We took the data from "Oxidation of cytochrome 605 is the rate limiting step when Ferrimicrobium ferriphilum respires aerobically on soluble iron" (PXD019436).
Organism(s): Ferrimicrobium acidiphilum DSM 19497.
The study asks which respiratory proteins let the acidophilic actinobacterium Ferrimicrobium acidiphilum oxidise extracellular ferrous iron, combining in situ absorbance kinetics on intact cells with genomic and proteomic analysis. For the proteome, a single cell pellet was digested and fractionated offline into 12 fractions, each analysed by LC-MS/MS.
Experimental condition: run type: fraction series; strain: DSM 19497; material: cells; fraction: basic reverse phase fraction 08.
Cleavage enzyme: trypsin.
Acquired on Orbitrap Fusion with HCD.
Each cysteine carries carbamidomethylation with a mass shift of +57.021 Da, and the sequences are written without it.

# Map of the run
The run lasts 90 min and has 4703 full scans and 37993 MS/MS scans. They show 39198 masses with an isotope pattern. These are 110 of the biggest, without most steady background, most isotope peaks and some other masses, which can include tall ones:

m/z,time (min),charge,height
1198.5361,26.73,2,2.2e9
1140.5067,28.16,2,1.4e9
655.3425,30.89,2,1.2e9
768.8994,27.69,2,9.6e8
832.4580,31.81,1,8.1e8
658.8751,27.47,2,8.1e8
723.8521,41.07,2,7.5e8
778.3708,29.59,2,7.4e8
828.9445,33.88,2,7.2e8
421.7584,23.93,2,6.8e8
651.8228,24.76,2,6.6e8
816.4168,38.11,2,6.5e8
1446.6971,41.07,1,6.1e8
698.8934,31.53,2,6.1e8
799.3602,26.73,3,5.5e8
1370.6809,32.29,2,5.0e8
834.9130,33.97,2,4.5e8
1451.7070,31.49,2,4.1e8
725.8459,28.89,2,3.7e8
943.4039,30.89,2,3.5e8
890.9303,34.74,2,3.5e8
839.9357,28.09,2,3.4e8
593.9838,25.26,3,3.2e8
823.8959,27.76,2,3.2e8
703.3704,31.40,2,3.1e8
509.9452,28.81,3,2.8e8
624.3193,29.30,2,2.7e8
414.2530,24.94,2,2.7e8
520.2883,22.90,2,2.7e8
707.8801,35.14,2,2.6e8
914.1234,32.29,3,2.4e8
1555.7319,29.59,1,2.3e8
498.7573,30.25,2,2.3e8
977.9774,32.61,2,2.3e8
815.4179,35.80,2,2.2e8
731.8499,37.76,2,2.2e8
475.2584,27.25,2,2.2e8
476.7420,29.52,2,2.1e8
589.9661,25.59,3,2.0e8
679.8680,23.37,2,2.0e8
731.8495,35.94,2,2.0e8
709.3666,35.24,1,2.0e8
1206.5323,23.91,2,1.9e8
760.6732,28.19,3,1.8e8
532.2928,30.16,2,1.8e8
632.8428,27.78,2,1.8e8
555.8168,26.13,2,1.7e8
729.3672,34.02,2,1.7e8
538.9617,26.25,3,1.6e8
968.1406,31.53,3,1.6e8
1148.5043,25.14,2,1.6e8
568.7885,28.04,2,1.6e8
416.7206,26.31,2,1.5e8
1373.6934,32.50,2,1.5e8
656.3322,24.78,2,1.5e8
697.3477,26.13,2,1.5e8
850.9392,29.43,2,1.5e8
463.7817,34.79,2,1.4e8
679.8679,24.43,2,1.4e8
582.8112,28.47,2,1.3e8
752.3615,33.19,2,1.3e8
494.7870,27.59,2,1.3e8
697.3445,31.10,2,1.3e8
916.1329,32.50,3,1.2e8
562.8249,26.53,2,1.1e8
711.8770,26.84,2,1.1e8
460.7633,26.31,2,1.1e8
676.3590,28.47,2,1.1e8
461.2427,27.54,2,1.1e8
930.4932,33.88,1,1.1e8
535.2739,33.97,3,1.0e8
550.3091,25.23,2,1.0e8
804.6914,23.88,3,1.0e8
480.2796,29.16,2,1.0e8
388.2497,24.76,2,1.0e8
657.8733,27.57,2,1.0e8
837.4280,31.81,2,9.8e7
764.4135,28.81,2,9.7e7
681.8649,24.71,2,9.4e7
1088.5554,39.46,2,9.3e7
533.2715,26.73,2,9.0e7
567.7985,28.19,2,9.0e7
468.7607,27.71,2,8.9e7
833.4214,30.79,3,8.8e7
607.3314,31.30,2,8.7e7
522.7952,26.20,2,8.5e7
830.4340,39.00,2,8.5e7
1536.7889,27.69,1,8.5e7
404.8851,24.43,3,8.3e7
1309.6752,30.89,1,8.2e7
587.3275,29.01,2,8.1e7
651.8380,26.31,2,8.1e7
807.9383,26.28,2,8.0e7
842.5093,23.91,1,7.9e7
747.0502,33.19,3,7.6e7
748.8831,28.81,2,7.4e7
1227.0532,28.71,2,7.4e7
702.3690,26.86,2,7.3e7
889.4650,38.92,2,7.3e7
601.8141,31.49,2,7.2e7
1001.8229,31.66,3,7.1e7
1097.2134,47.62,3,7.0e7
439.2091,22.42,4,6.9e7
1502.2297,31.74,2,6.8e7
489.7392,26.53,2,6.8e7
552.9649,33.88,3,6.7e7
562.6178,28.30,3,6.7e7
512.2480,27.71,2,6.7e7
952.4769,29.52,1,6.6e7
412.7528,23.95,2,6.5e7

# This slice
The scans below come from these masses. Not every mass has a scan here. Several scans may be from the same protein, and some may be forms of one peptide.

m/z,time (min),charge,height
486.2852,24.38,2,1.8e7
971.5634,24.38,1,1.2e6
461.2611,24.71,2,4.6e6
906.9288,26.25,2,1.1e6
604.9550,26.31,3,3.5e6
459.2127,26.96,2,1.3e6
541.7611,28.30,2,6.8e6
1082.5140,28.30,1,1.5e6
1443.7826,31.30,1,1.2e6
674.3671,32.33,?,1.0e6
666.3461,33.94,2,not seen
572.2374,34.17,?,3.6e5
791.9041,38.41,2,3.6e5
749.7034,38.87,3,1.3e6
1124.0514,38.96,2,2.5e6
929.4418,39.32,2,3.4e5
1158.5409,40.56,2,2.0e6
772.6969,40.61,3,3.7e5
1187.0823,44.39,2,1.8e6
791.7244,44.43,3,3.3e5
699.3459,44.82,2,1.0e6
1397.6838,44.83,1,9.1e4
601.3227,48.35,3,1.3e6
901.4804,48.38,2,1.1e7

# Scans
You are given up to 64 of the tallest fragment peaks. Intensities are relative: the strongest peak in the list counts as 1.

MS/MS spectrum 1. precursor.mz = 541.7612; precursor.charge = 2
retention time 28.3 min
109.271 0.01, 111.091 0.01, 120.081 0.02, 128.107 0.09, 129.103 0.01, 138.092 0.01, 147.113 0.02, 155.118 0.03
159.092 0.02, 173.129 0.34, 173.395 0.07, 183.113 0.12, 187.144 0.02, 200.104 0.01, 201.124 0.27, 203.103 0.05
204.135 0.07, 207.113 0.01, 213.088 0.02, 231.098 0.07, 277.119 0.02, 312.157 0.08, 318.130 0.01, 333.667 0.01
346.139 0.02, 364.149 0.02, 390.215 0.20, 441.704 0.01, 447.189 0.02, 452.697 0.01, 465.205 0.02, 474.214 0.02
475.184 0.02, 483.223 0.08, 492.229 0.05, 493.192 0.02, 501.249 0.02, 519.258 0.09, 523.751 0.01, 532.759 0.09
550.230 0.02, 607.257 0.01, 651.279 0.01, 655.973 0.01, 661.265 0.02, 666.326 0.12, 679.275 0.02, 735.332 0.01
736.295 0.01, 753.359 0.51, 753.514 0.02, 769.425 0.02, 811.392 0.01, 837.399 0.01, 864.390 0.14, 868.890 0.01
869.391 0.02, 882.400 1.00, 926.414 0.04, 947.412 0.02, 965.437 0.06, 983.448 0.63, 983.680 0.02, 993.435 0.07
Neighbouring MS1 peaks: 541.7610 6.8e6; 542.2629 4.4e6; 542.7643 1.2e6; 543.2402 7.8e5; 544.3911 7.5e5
Fragment assignments: y1 at 147.113 | y2 at 204.135 | y3 at 390.215 | y4 at 519.258 | y5 at 666.326 | y5 2+ at 333.667 | y6 at 753.359 | y7 at 882.400 | y7 2+ at 441.704 | y8 at 983.448 | y8 2+ at 492.229 | b2 at 201.124 | y1-H2O at 129.103 | y4-H2O at 501.249 | y7-H2O at 864.390 | y8-H2O at 965.437 | y8-H2O 2+ at 483.223 | b2-H2O at 183.113 | b3-H2O at 312.157 | a2 at 173.129 | precursor-H2O 2+ at 532.759 | int. TE-CO at 203.103 | int. TE-H2O at 213.088 | int. TE at 231.098 | int. FE at 277.119 | int. TES at 318.130 | int. ESF-H2O at 346.139 | int. ESF at 364.149 | int. ESFE at 493.192 | int. SFEW at 550.230 | Imm-F at 120.081 | Imm-W at 159.092
Proposed peptides:
1) VTESFEWGK (99%)

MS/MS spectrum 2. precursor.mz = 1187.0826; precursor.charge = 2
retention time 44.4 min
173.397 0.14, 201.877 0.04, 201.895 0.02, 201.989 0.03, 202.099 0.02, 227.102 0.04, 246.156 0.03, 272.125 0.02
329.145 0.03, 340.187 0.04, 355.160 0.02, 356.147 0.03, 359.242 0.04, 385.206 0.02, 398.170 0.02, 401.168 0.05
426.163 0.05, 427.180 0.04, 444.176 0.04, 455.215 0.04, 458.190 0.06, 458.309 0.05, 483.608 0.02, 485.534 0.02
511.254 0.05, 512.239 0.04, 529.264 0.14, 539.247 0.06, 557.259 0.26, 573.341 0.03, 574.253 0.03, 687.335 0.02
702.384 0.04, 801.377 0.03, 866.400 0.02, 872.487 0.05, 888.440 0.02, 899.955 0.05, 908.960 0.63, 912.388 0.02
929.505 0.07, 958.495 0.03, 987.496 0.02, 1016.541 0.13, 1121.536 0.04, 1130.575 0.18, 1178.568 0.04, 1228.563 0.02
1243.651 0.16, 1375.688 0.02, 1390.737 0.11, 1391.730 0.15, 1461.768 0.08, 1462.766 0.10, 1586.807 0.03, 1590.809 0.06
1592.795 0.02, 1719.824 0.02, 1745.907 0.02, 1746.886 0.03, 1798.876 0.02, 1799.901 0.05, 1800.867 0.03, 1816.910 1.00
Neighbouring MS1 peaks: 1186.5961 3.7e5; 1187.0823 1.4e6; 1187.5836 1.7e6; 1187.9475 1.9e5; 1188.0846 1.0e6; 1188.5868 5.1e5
Fragment assignments: y2 at 246.156 | y3 at 359.242 | y4 at 458.309 | y5 at 573.341 | y6 at 702.384 | y8 at 872.487 | y9 at 929.505 | y10 at 1016.541 | y11 at 1130.575 | y13 at 1390.737 | y14 at 1461.768 | y15 at 1590.809 | y17 at 1816.910 | y17 2+ at 908.960 | y18 2+ at 958.495 | b4 at 401.168 | b5 at 458.190 | b6 at 557.259 | b9 at 912.388 | y17-NH3 at 1799.901 | y17-H2O 2+ at 899.955 | b6-H2O at 539.247 | a6 at 529.264 | precursor-NH3 2+ at 1178.568 | int. PE at 227.102 | int. DGV at 272.125 | int. PEQ(+0.98) at 356.147 | int. LDGV at 385.206 | int. PEQ(+0.98)A at 427.180 | int. VPEQ(+0.98) at 455.215 | int. PEQ(+0.98)AF at 574.253 | int. PEQ(+0.98)AFL at 687.335 | y13 13C at 1391.730 | y14 13C at 1462.766
Proposed peptides:
1) GDLDGVPEQ(+0.98)AFLNSGGIEDVLAR (98%)

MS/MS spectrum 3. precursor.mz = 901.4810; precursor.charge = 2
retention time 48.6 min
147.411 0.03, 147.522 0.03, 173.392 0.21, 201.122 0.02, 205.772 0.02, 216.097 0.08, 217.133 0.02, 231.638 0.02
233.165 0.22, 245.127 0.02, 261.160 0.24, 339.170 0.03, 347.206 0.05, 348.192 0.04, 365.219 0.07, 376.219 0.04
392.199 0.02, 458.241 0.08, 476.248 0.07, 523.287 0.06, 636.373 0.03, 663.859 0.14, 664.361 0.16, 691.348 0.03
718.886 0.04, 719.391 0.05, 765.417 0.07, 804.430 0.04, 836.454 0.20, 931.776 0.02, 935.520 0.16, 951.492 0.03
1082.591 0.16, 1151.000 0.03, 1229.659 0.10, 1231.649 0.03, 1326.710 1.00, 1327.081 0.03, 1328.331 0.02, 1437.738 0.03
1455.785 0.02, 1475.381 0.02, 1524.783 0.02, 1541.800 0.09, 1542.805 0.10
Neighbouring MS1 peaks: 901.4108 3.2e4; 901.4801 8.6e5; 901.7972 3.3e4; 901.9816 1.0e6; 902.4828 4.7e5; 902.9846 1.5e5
Fragment assignments: y4 at 376.219 | y5 at 523.287 | y6 at 636.373 | y7 at 765.417 | y8 at 836.454 | y9 at 935.520 | y10 at 1082.591 | y11 at 1229.659 | y12 at 1326.710 | y12 2+ at 663.859 | y14 at 1541.800 | b2 at 261.160 | b3 at 348.192 | b4 at 476.248 | y2-NH3 at 201.122 | y13-NH3 at 1437.738 | y13-H2O 2+ at 718.886 | y14-NH3 at 1524.783 | b4-H2O at 458.241 | a2 at 233.165 | int. SQ at 216.097 | int. PF-CO at 217.133 | int. PF at 245.127 | int. PFF at 392.199 | int. PFFVAE at 691.348 | y12 2+ 13C at 664.361 | y13-H2O 2+ 13C at 719.391 | y14 13C at 1542.805
Proposed peptides:
1) FLSQPFFVAEIFTGAK (99%)

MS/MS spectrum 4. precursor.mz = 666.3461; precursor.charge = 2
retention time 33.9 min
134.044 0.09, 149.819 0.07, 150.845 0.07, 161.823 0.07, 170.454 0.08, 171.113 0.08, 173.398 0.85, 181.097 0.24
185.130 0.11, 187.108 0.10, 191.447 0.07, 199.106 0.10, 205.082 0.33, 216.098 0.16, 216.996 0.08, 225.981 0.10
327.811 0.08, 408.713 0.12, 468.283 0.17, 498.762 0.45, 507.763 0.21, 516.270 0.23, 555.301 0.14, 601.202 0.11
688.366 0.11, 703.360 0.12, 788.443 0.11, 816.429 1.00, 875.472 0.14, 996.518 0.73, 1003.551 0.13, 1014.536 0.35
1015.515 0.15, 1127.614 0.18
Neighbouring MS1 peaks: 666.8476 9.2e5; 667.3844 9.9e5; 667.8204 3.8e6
Fragment assignments: y1 at 134.044 | y2 at 205.082 | y5 at 516.270 | b5 at 468.283 | b7 at 688.366 | b8 at 816.429 | b10 at 1014.536 | b11 at 1127.614 | b10-H2O at 996.518 | int. AV at 171.113 | int. LA at 185.130
Proposed peptides:
1) LPSAVGYQPTLAD (98%)

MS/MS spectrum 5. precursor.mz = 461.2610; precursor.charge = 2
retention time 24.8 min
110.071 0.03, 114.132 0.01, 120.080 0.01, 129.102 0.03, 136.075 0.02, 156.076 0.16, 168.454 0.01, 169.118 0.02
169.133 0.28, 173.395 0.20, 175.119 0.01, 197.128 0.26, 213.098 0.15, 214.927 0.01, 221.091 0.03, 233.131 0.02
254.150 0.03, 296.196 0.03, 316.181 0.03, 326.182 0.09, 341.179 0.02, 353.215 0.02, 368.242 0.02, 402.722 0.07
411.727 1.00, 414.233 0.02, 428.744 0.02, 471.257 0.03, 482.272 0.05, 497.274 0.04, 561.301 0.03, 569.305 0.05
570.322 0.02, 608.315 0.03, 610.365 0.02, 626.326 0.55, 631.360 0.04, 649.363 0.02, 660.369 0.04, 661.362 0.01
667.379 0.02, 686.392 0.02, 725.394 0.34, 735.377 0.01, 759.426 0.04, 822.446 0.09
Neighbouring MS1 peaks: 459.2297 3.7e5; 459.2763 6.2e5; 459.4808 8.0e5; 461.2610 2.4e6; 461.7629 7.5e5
Fragment assignments: y1 at 156.076 | y2 at 213.098 | y3 at 326.182 | y5 at 482.272 | y6 at 569.305 | y7 at 626.326 | y8 at 725.394 | y9 at 822.446 | y9 2+ at 411.727 | b2 at 197.128 | b3 at 296.196 | b4 at 353.215 | b6 at 497.274 | y7-H2O at 608.315 | y9-H2O 2+ at 402.722 | a2 at 169.133 | int. PVG at 254.150 | int. PVGS at 341.179 | Imm-H at 110.071
Proposed peptides:
1) VPVGSGVLGH (99%)

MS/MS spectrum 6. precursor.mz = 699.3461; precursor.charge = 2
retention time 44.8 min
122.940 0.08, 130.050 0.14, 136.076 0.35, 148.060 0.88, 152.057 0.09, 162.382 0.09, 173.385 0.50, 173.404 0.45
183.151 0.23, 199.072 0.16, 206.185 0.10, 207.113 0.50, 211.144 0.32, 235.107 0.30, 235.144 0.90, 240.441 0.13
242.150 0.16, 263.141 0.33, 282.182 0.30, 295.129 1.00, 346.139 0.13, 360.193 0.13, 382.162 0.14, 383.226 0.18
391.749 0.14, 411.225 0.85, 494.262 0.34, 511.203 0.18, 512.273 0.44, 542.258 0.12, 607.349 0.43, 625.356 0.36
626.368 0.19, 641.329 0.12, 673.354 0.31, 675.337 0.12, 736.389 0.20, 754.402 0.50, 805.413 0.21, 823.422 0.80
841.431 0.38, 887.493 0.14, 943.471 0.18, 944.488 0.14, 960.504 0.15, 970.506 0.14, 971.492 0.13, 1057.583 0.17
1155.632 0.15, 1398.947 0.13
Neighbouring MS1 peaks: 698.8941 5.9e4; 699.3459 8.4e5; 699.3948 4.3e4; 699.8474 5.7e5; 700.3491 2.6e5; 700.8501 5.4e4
Fragment assignments: y1 at 148.060 | y2 at 295.129 | y3 at 382.162 | y4 at 511.203 | b2 at 263.141 | b3 at 360.193 | b6 at 673.354 | b8 at 887.493 | y1-H2O at 130.050 | a2 at 235.144 | int. PIA at 282.182 | int. PIAE at 411.225 | int. PIAET at 512.273 | int. PIAETI at 625.356 | Imm-Y at 136.076
Proposed peptides:
1) YVPIAETIESFE (99%)

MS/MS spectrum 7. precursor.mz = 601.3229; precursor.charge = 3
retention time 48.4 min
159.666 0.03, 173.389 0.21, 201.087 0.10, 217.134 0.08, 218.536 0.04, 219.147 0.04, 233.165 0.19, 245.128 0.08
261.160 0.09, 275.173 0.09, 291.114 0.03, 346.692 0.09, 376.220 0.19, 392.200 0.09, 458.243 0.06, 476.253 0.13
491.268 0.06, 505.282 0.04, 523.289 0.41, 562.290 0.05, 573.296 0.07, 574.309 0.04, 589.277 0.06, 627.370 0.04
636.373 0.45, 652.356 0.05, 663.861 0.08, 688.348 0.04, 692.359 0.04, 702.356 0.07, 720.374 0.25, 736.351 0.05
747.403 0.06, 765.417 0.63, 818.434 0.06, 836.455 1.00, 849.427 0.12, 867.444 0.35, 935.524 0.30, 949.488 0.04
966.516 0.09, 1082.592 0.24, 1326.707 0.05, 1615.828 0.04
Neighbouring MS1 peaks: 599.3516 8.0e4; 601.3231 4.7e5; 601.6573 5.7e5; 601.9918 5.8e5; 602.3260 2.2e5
Same neutral mass as scan 3, in a different charge state and at about the same time. The peaks in common include that scan's y5, y6, y7, y8, y9, y10, y12 and y12 2+.
Fragment assignments: y3 at 275.173 | y4 at 376.220 | y5 at 523.289 | y6 at 636.373 | y7 at 765.417 | y8 at 836.455 | y9 at 935.524 | y10 at 1082.592 | y12 at 1326.707 | y12 2+ at 663.861 | b2 at 261.160 | b4 at 476.253 | b6 at 720.374 | b7 at 867.444 | b8 at 966.516 | y5-H2O at 505.282 | y7-H2O at 747.403 | b4-H2O at 458.243 | b7-H2O at 849.427 | b8-NH3 at 949.488 | a2 at 233.165 | int. AE at 201.087 | int. PF-CO at 217.134 | int. PF at 245.128 | int. PFF at 392.200 | int. PFFV at 491.268
Proposed peptides:
1) FLSQPFFVAEIFTGAK (99%)

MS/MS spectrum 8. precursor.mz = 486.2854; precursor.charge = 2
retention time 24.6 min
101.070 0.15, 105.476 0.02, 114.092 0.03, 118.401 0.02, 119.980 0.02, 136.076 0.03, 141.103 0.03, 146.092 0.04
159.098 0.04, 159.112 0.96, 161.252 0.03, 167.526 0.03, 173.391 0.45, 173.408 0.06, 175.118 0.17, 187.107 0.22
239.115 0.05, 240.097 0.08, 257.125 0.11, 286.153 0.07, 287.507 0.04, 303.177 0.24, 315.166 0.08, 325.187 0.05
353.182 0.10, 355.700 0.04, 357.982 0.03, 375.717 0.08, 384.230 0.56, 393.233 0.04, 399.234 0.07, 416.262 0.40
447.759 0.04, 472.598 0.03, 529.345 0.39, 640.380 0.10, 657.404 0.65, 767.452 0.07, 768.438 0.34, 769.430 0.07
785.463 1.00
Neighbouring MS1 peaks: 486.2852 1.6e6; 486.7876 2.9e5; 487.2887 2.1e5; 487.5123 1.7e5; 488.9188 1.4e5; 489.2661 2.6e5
Fragment assignments: y1 at 175.118 | y2 at 303.177 | y3 at 416.262 | y4 at 529.345 | y5 at 657.404 | y6 at 785.463 | y6 2+ at 393.233 | b2 at 187.107 | b3 at 315.166 | y2-NH3 at 286.153 | y3-NH3 at 399.234 | y5-NH3 at 640.380 | y6-NH3 at 768.438 | a2 at 159.112 | int. QQ at 257.125 | Imm-Q at 101.070
Proposed peptides:
1) SVQQILQR (99%)

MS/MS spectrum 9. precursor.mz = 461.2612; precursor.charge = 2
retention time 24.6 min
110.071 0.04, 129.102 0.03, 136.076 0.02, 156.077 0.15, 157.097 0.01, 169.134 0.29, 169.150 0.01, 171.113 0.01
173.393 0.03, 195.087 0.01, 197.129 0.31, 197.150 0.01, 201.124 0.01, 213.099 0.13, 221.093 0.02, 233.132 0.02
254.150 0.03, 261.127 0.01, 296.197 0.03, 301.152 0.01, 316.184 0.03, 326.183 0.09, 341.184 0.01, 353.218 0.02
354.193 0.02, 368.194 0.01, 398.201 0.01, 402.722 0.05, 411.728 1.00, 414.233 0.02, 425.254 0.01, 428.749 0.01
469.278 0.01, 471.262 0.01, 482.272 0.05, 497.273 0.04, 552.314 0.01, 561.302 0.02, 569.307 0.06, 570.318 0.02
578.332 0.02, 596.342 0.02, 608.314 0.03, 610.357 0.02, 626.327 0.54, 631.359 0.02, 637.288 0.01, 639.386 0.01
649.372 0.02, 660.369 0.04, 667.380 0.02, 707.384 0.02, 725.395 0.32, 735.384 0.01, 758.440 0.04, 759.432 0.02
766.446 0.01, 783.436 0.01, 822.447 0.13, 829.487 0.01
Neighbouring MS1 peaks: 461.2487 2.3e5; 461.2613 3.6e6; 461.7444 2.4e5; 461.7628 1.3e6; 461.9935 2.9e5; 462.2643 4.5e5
The same precursor as scan 5 and at about the same time. Recurring here: that scan's y2, y3, y5, y6, y7, y8, y9 and y9 2+.
Fragment assignments: y1 at 156.077 | y2 at 213.099 | y3 at 326.183 | y4 at 425.254 | y5 at 482.272 | y6 at 569.307 | y7 at 626.327 | y8 at 725.395 | y9 at 822.447 | y9 2+ at 411.728 | b2 at 197.129 | b3 at 296.197 | b4 at 353.218 | b6 at 497.273 | b7 at 596.342 | b9 at 766.446 | y2-H2O at 195.087 | y7-H2O at 608.314 | y8-H2O at 707.384 | y8-H2O 2+ at 354.193 | y9-H2O 2+ at 402.722 | b7-H2O at 578.332 | a2 at 169.134 | a6 at 469.278 | int. VG-CO at 129.102 | int. VG at 157.097 | int. LG at 171.113 | int. PVG at 254.150 | int. VGSG at 301.152 | int. PVGS at 341.184 | int. PVGSG at 398.201 | Imm-H at 110.071
Proposed peptides:
1) VPVGSGVLGH (99%)

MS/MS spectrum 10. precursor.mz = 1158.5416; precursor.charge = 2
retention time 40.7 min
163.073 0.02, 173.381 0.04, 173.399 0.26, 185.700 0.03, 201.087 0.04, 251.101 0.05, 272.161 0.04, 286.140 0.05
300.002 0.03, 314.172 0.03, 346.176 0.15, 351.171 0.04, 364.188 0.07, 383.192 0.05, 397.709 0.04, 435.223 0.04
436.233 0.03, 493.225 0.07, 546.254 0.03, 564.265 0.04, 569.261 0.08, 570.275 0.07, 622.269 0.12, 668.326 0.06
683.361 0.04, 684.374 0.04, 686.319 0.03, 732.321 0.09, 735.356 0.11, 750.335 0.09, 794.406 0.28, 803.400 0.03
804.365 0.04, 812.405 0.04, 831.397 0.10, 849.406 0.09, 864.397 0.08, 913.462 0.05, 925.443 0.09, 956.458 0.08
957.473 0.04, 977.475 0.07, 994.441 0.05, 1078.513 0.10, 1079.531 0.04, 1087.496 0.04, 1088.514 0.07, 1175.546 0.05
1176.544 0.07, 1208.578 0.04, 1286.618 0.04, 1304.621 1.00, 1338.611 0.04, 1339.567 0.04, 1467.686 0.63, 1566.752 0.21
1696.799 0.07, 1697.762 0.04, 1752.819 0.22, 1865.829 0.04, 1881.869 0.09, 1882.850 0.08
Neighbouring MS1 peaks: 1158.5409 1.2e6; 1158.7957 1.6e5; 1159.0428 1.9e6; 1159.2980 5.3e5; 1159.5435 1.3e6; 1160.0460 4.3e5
Fragment assignments: y3 at 493.225 | y4 at 622.269 | y5 at 735.356 | y6 at 864.397 | y7 at 977.475 | y8 at 1078.513 | y10 at 1304.621 | y11 at 1467.686 | y12 at 1566.752 | y14 at 1752.819 | y15 at 1881.869 | b2 at 251.101 | b3 at 364.188 | b4 at 435.223 | b5 at 564.265 | b7 at 750.335 | b8 at 849.406 | y10-H2O at 1286.618 | b3-H2O at 346.176 | b5-H2O at 546.254 | b7-H2O at 732.321 | b8-H2O at 831.397 | b9-H2O at 994.441 | int. AE at 201.087 | int. SLA at 272.161 | int. GEV at 286.140 | int. LAE at 314.172 | int. PETLE at 570.275 | int. PETLEI at 683.361
Proposed peptides:
1) YSLAEGEVYPETLEIECWK (99%)

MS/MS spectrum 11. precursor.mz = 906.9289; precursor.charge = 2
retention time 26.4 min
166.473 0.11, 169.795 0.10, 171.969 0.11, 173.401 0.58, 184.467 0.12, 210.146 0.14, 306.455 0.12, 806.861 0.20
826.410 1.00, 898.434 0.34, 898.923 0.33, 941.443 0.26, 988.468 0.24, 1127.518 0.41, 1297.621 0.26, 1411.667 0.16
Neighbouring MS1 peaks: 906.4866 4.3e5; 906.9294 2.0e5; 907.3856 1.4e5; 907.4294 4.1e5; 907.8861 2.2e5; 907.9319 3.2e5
Fragment assignments: y8 at 826.410 | y9 at 941.443 | y10 at 1127.518 | y12 at 1297.621 | y13 at 1411.667
Proposed peptides:
1) SLNSNGLWDPHGQ(+0.98)TASK (80%)

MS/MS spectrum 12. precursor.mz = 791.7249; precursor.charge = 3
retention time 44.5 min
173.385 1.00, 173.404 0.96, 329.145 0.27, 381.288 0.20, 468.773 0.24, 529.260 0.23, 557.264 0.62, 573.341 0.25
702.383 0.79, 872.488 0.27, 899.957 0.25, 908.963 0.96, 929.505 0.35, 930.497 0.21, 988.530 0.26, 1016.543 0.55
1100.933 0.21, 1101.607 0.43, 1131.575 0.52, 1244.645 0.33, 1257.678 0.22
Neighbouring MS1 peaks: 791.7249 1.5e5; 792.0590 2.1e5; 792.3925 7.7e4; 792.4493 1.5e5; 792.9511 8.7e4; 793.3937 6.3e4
The same neutral mass as scan 2, at another charge and at about the same time. A modification may sit on another residue here, which would move the fragments between the two sites. The peaks in common include scan 2's b6, y5, y6, y8, y9, y10 and y17 2+.
Fragment assignments: y5 at 573.341 | y6 at 702.383 | y8 at 872.488 | y9 at 929.505 | y10 at 1016.543 | y11 at 1131.575 | y12 at 1244.645 | y17 2+ at 908.963 | b6 at 557.264 | y17-H2O 2+ at 899.957 | int. EQA at 329.145
Proposed peptides:
1) GDLDGVPEQAFLN(+0.98)SGGIEDVLAR (90%)

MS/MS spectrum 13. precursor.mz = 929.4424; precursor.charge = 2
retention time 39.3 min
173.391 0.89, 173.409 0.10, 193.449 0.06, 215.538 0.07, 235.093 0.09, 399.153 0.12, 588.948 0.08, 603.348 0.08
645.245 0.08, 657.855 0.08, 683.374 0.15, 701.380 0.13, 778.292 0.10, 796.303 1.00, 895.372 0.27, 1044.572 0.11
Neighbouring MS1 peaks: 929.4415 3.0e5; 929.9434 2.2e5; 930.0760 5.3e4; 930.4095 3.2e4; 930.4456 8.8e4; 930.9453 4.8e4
Fragment assignments: y2 at 235.093 | y7 at 796.303 | y8 at 895.372 | b7 at 701.380 | y7-H2O at 778.292 | b7-H2O at 683.374 | b10-H2O at 1044.572 | int. PADD at 399.153
Proposed peptides:
1) SITSLQAVYVPADDYTD (90%)

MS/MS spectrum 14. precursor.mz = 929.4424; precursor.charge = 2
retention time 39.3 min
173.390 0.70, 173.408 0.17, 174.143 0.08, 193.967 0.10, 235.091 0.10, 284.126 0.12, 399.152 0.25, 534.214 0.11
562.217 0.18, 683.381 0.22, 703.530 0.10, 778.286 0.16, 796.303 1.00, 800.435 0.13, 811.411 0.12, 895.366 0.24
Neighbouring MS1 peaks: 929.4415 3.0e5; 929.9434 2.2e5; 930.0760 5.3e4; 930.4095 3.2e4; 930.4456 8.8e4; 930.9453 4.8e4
Same precursor as scan 13 and at about the same time. The peaks in common include that scan's y2, y7 and y8.
Fragment assignments: y2 at 235.091 | y7 at 796.303 | y8 at 895.366 | y7-H2O at 778.286 | b7-H2O at 683.381 | int. PAD at 284.126 | int. PADD at 399.152 | int. PADDY at 562.217
Proposed peptides:
1) SITSLQAVYVPADDYTD (60%)

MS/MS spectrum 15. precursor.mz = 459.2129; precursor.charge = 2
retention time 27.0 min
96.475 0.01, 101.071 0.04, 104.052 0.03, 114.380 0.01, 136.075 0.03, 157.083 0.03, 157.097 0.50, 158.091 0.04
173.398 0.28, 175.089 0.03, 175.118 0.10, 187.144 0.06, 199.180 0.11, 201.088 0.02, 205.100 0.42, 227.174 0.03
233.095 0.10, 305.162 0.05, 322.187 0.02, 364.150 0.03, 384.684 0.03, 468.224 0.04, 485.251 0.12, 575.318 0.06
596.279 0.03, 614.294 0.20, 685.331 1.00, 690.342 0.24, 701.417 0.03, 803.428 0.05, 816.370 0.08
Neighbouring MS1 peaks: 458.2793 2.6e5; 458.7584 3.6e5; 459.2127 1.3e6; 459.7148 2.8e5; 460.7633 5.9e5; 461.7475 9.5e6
Fragment assignments: y1 at 175.118 | y2 at 322.187 | y3 at 485.251 | y4 at 614.294 | y5 at 685.331 | y6 at 816.370 | b2 at 233.095 | y1-NH3 at 158.091 | y2-NH3 at 305.162 | y3-NH3 at 468.224 | y4-H2O at 596.279 | a2 at 205.100 | int. AE at 201.088 | int. AEY at 364.150 | Imm-M at 104.052 | Imm-Y at 136.075
Proposed peptides:
1) TMAEYFR (99%)

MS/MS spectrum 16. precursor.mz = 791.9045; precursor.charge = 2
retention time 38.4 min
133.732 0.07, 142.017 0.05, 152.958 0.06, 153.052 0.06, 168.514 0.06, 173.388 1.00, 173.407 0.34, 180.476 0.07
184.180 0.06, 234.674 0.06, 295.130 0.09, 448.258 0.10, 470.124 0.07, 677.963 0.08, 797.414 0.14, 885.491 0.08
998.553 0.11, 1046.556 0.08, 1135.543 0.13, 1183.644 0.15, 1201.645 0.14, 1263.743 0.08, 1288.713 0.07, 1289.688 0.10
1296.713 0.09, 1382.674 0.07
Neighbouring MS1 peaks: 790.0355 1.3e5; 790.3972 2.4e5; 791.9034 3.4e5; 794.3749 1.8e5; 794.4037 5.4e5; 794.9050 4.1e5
Fragment assignments: y2 at 295.130 | y10 at 1135.543 | b4 at 448.258 | b11 at 1201.645 | b11-H2O at 1183.644
Proposed peptides:
1) GKYVPIAETIESFE (60%)

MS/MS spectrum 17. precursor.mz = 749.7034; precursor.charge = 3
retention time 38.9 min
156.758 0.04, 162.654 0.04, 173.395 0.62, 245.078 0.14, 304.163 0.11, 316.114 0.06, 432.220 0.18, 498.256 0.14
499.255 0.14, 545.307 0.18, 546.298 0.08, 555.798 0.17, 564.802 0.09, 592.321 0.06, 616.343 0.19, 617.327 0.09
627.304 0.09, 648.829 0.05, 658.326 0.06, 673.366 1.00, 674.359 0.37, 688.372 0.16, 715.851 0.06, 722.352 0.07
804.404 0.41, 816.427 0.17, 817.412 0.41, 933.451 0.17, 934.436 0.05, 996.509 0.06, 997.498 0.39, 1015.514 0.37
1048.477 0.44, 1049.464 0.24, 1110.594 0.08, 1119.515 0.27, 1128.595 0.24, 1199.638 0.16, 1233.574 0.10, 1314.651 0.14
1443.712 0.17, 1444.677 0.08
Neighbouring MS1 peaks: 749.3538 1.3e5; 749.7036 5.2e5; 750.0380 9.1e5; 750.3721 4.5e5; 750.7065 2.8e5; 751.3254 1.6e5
Fragment assignments: y2 at 304.163 | y3 at 432.220 | y4 at 545.307 | y5 at 616.343 | y6 at 673.366 | y7 at 804.404 | y8 at 933.451 | y9 at 1048.477 | y10 at 1119.515 | y13 2+ at 715.851 | b7 at 688.372 | b8 at 817.412 | b10 at 1015.514 | b11 at 1128.595 | b12 at 1199.638 | b13 at 1314.651 | b14 at 1443.712 | y12-H2O 2+ at 658.326 | b10-H2O at 997.498 | b11-H2O at 1110.594 | int. DE at 245.078 | int. ADE at 316.114 | int. PTLAD at 498.256 | int. PTLADE at 627.304
Proposed peptides:
1) LPSAVGYQ(+0.98)PTLADEMGALQER (95%)

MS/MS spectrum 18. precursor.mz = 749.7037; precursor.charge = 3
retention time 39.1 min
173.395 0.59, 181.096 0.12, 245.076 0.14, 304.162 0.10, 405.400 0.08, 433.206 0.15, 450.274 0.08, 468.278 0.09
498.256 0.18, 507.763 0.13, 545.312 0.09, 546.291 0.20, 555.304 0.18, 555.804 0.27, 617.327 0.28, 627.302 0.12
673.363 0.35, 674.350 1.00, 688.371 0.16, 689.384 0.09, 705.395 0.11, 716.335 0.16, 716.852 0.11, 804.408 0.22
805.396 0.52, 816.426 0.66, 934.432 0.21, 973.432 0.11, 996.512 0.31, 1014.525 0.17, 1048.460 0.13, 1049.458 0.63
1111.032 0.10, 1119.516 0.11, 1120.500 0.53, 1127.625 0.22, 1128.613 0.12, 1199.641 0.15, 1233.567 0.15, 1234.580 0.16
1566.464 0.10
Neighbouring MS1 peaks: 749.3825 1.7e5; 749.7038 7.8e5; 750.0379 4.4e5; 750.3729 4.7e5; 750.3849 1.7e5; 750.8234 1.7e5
Against scan 4, the neutral mass is about 915.41 Da heavier. Shared peaks include scan 4's b5, b7, b8, b10 and b11. Shifted by that mass: that scan's y1 to 1049.458 (y9 here), y2 to 1120.500 (y10 here).
Fragment assignments: y2 at 304.162 | y3 at 433.206 | y4 at 546.291 | y5 at 617.327 | y6 at 674.350 | y7 at 805.396 | y8 at 934.432 | y9 at 1049.458 | y10 at 1120.500 | y11 at 1233.567 | y13 2+ at 716.335 | b5 at 468.278 | b7 at 688.371 | b8 at 816.426 | b10 at 1014.525 | b11 at 1127.625 | b5-H2O at 450.274 | b10-H2O at 996.512 | int. DE at 245.076 | int. PTLAD at 498.256 | int. PTLADE at 627.302 | y11 13C at 1234.580
Proposed peptides:
1) LPSAVGYQPTLADEMGALQ(+0.98)ER (98%)

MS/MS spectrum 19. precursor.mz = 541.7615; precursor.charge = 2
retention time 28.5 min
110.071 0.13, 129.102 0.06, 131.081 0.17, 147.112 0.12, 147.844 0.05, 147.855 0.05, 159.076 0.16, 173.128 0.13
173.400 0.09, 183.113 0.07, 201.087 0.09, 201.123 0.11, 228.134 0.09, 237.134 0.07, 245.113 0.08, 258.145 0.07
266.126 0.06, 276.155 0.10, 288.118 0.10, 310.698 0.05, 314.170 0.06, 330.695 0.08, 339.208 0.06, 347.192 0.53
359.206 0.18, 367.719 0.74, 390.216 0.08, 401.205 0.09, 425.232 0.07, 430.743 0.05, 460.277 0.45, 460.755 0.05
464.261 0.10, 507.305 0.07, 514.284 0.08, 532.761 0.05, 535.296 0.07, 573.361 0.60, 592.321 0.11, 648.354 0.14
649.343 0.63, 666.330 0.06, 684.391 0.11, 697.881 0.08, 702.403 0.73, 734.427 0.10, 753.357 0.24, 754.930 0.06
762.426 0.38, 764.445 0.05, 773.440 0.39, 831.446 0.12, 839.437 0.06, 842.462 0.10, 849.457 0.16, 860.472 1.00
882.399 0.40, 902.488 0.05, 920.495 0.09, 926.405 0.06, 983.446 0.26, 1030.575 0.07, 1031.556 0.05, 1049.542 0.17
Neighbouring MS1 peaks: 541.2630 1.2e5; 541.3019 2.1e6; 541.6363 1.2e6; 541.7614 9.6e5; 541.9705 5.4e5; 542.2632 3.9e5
Same precursor as scan 1 and at about the same time. Shared peaks include that scan's b2, y1, y3, y5, y6, y7 and y8.
Fragment assignments: y1 at 147.112 | y3 at 390.216 | y5 at 666.330 | y6 at 753.357 | y7 at 882.399 | y8 at 983.446 | b2 at 201.123 | y1-H2O at 129.102 | b2-H2O at 183.113 | a2 at 173.128 | precursor-H2O 2+ at 532.761
Proposed peptides:
1) VTESFEWGK (90%)
Likely interfering peptide: GGLVHQGISAELIAEK, charge 3, m/z 541.30; its peaks: b3 at 228.134 | y2 at 276.155 | y3 at 347.192 | y4 at 460.277 | b5 at 464.261 | y5 at 573.361 | b6 at 592.321 | b7 at 649.343 | y6 at 702.403 | b8 at 762.426 | y7 at 773.440 | b9 at 849.457 | y8 at 860.472 | b10 at 920.495 | y10 at 1030.575 | b11 at 1049.542

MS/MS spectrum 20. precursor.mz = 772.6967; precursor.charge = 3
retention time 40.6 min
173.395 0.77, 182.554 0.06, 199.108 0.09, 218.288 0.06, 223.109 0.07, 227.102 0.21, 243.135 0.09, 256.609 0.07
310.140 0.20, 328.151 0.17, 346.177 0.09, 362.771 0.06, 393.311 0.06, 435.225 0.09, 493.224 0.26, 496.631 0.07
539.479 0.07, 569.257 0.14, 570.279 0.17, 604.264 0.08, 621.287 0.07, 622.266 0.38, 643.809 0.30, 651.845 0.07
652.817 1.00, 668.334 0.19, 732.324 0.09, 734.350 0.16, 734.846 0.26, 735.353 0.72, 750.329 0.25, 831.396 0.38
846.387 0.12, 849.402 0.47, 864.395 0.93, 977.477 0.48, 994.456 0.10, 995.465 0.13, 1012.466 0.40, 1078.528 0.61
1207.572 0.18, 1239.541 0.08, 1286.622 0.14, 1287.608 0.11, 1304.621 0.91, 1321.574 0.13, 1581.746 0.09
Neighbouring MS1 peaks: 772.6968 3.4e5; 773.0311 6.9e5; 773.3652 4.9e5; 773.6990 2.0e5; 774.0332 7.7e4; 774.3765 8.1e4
Same neutral mass as scan 10, in a different charge state and at about the same time. The peaks in common include scan 10's b8, y3, y4, y5, y6, y7, y8 and y10.
Fragment assignments: y3 at 493.224 | y4 at 622.266 | y5 at 735.353 | y6 at 864.395 | y7 at 977.477 | y8 at 1078.528 | y9 at 1207.572 | y10 at 1304.621 | y10 2+ at 652.817 | y11 2+ at 734.350 | b4 at 435.225 | b6 at 621.287 | b7 at 750.329 | b8 at 849.402 | b9 at 1012.466 | b14 at 1581.746 | y4-H2O at 604.264 | y6-H2O at 846.387 | y10-H2O at 1286.622 | y10-NH3 at 1287.608 | y10-H2O 2+ at 643.809 | b3-H2O at 346.177 | b7-H2O at 732.324 | b8-H2O at 831.396 | b9-H2O at 994.456 | a2 at 223.109 | int. PE-CO at 199.108 | int. PE at 227.102 | int. LE at 243.135 | int. PET-H2O at 310.140 | int. PET at 328.151 | int. PETLE at 570.279 | y11 2+ 13C at 734.846
Proposed peptides:
1) YSLAEGEVYPETLEIECWK (99%)

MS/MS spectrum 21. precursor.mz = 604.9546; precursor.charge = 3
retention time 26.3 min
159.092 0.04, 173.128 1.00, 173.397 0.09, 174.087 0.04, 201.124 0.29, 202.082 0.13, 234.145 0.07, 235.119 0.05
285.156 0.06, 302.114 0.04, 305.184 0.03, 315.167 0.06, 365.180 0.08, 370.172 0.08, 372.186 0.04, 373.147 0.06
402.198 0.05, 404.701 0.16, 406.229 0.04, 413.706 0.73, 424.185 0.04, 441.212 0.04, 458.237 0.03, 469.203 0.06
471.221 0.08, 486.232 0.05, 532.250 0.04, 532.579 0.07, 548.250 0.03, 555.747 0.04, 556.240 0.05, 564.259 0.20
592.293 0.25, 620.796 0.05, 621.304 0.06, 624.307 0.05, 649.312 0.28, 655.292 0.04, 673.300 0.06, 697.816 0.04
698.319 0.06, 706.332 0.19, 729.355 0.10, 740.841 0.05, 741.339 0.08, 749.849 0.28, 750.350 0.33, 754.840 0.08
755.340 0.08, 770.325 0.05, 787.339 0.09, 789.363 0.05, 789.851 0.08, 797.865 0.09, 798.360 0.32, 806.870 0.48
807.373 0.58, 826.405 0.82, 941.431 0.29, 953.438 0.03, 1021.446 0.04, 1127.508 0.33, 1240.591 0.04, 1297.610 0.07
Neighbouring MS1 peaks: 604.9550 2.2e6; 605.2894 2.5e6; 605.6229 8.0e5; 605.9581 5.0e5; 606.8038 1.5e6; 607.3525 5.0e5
Fragment assignments: y2 at 234.145 | y3 at 305.184 | y4 at 406.229 | y6 at 592.293 | y7 at 729.355 | y7 2+ at 365.180 | y8 at 826.405 | y8 2+ at 413.706 | y9 at 941.431 | y9 2+ at 471.221 | y10 at 1127.508 | y10 2+ at 564.259 | y11 at 1240.591 | y11 2+ at 620.796 | y12 at 1297.610 | y12 2+ at 649.312 | y13 2+ at 706.332 | y14 2+ at 749.849 | y15 2+ at 806.870 | b2 at 201.124 | b3 at 315.167 | b4 at 402.198 | b14 2+ at 754.840 | y8-H2O 2+ at 404.701 | y10-NH3 2+ at 555.747 | y13-NH3 2+ at 697.816 | y14-H2O 2+ at 740.841 | y14-NH3 2+ at 741.339 | y15-H2O 2+ at 797.865 | y15-NH3 2+ at 798.360 | b6-NH3 at 556.240 | a2 at 173.128 | int. NS-CO at 174.087 | int. NS at 202.082 | int. PH at 235.119 | int. NGL at 285.156 | int. WD at 302.114 | int. SNGL at 372.186 | int. NSNG at 373.147 | Imm-W at 159.092 | y14 2+ 13C at 750.350 | b14 2+ 13C at 755.340 | y15 2+ 13C at 807.373
Proposed peptides:
1) SLNSNGLWDPHGQ(+0.98)TASK (95%)

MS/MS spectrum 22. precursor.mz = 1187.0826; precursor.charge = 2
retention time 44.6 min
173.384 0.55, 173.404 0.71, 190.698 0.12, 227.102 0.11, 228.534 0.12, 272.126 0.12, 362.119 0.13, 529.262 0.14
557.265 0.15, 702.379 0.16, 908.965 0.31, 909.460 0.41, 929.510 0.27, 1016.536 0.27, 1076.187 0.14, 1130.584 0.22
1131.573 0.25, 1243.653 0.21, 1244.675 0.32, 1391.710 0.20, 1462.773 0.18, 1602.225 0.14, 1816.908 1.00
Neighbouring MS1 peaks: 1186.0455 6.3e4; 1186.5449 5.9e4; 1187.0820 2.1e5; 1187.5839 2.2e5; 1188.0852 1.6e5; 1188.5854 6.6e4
The same precursor as scan 2 and at about the same time. A modification may sit on another residue here, which would move the fragments between the two sites. Shared peaks include that scan's b6, y6, y9, y10, y17 and y17 2+.
Fragment assignments: y6 at 702.379 | y9 at 929.510 | y10 at 1016.536 | y11 at 1131.573 | y12 at 1244.675 | y13 at 1391.710 | y14 at 1462.773 | y17 at 1816.908 | y17 2+ at 908.965 | b6 at 557.265 | a6 at 529.262 | int. PE at 227.102 | int. DGV at 272.126 | y17 2+ 13C at 909.460
Proposed peptides:
1) GDLDGVPEQAFLN(+0.98)SGGIEDVLAR (80%)

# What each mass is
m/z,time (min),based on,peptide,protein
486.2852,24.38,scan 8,SVQQILQR,atpD1
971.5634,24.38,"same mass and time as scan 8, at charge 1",SVQQILQR,atpD1
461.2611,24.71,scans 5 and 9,VPVGSGVLGH,atpD1
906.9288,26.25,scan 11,SLNSNGLWDPHGQ(+0.98)TASK (uncertain),"Cytochrome aa3 subunit 3 (A0A0D8FRA8), if the peptide is right"
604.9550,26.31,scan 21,SLNSNGLWDPHGQ(+0.98)TASK,Cytochrome aa3 subunit 3 (A0A0D8FRA8)
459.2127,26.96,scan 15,TMAEYFR,atpD1
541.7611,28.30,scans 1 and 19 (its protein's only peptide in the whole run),VTESFEWGK,Polyketide cyclase / dehydrase and lipid transport (A0A0D8FVR9) (rests on one peptide)
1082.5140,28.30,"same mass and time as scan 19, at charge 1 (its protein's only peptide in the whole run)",VTESFEWGK,Polyketide cyclase / dehydrase and lipid transport (A0A0D8FVR9) (rests on one peptide)
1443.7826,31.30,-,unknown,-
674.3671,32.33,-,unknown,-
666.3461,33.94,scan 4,LPSAVGYQPTLAD,atpD1
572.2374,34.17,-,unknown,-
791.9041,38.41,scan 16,GKYVPIAETIESFE (uncertain),"atpD1, if the peptide is right"
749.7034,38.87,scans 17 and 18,LPSAVGYQPTLADEMGALQ(+0.98)ER,atpD1
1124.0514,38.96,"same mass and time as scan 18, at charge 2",LPSAVGYQPTLADEMGALQ(+0.98)ER,atpD1
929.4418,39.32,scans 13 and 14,SITSLQAVYVPADDYTD,atpD1
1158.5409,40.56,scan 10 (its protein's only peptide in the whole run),YSLAEGEVYPETLEIECWK,hcaC (rests on one peptide)
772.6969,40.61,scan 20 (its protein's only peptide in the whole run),YSLAEGEVYPETLEIECWK,hcaC (rests on one peptide)
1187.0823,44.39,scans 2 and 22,GDLDGVPEQ(+0.98)AFLNSGGIEDVLAR,atpD1
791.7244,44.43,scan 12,GDLDGVPEQAFLN(+0.98)SGGIEDVLAR,atpD1
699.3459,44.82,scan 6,YVPIAETIESFE,atpD1
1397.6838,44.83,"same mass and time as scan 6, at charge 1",YVPIAETIESFE,atpD1
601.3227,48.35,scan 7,FLSQPFFVAEIFTGAK,atpD1
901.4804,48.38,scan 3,FLSQPFFVAEIFTGAK,atpD1

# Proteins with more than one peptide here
- Scans 2, 3, 4, 5, 6, 7, 8, 9, 12, 13, 15, 17 and 18: 9 peptides of ATP synthase subunit beta (atpD1, A0A0D8FYN2). These scans cover residues 97-106, 245-251, 282-302, 310-326, 380-387, 420-435, 438-449 and 454-476 of its 482 residues. Scans 14, 16 and 22 may belong here too.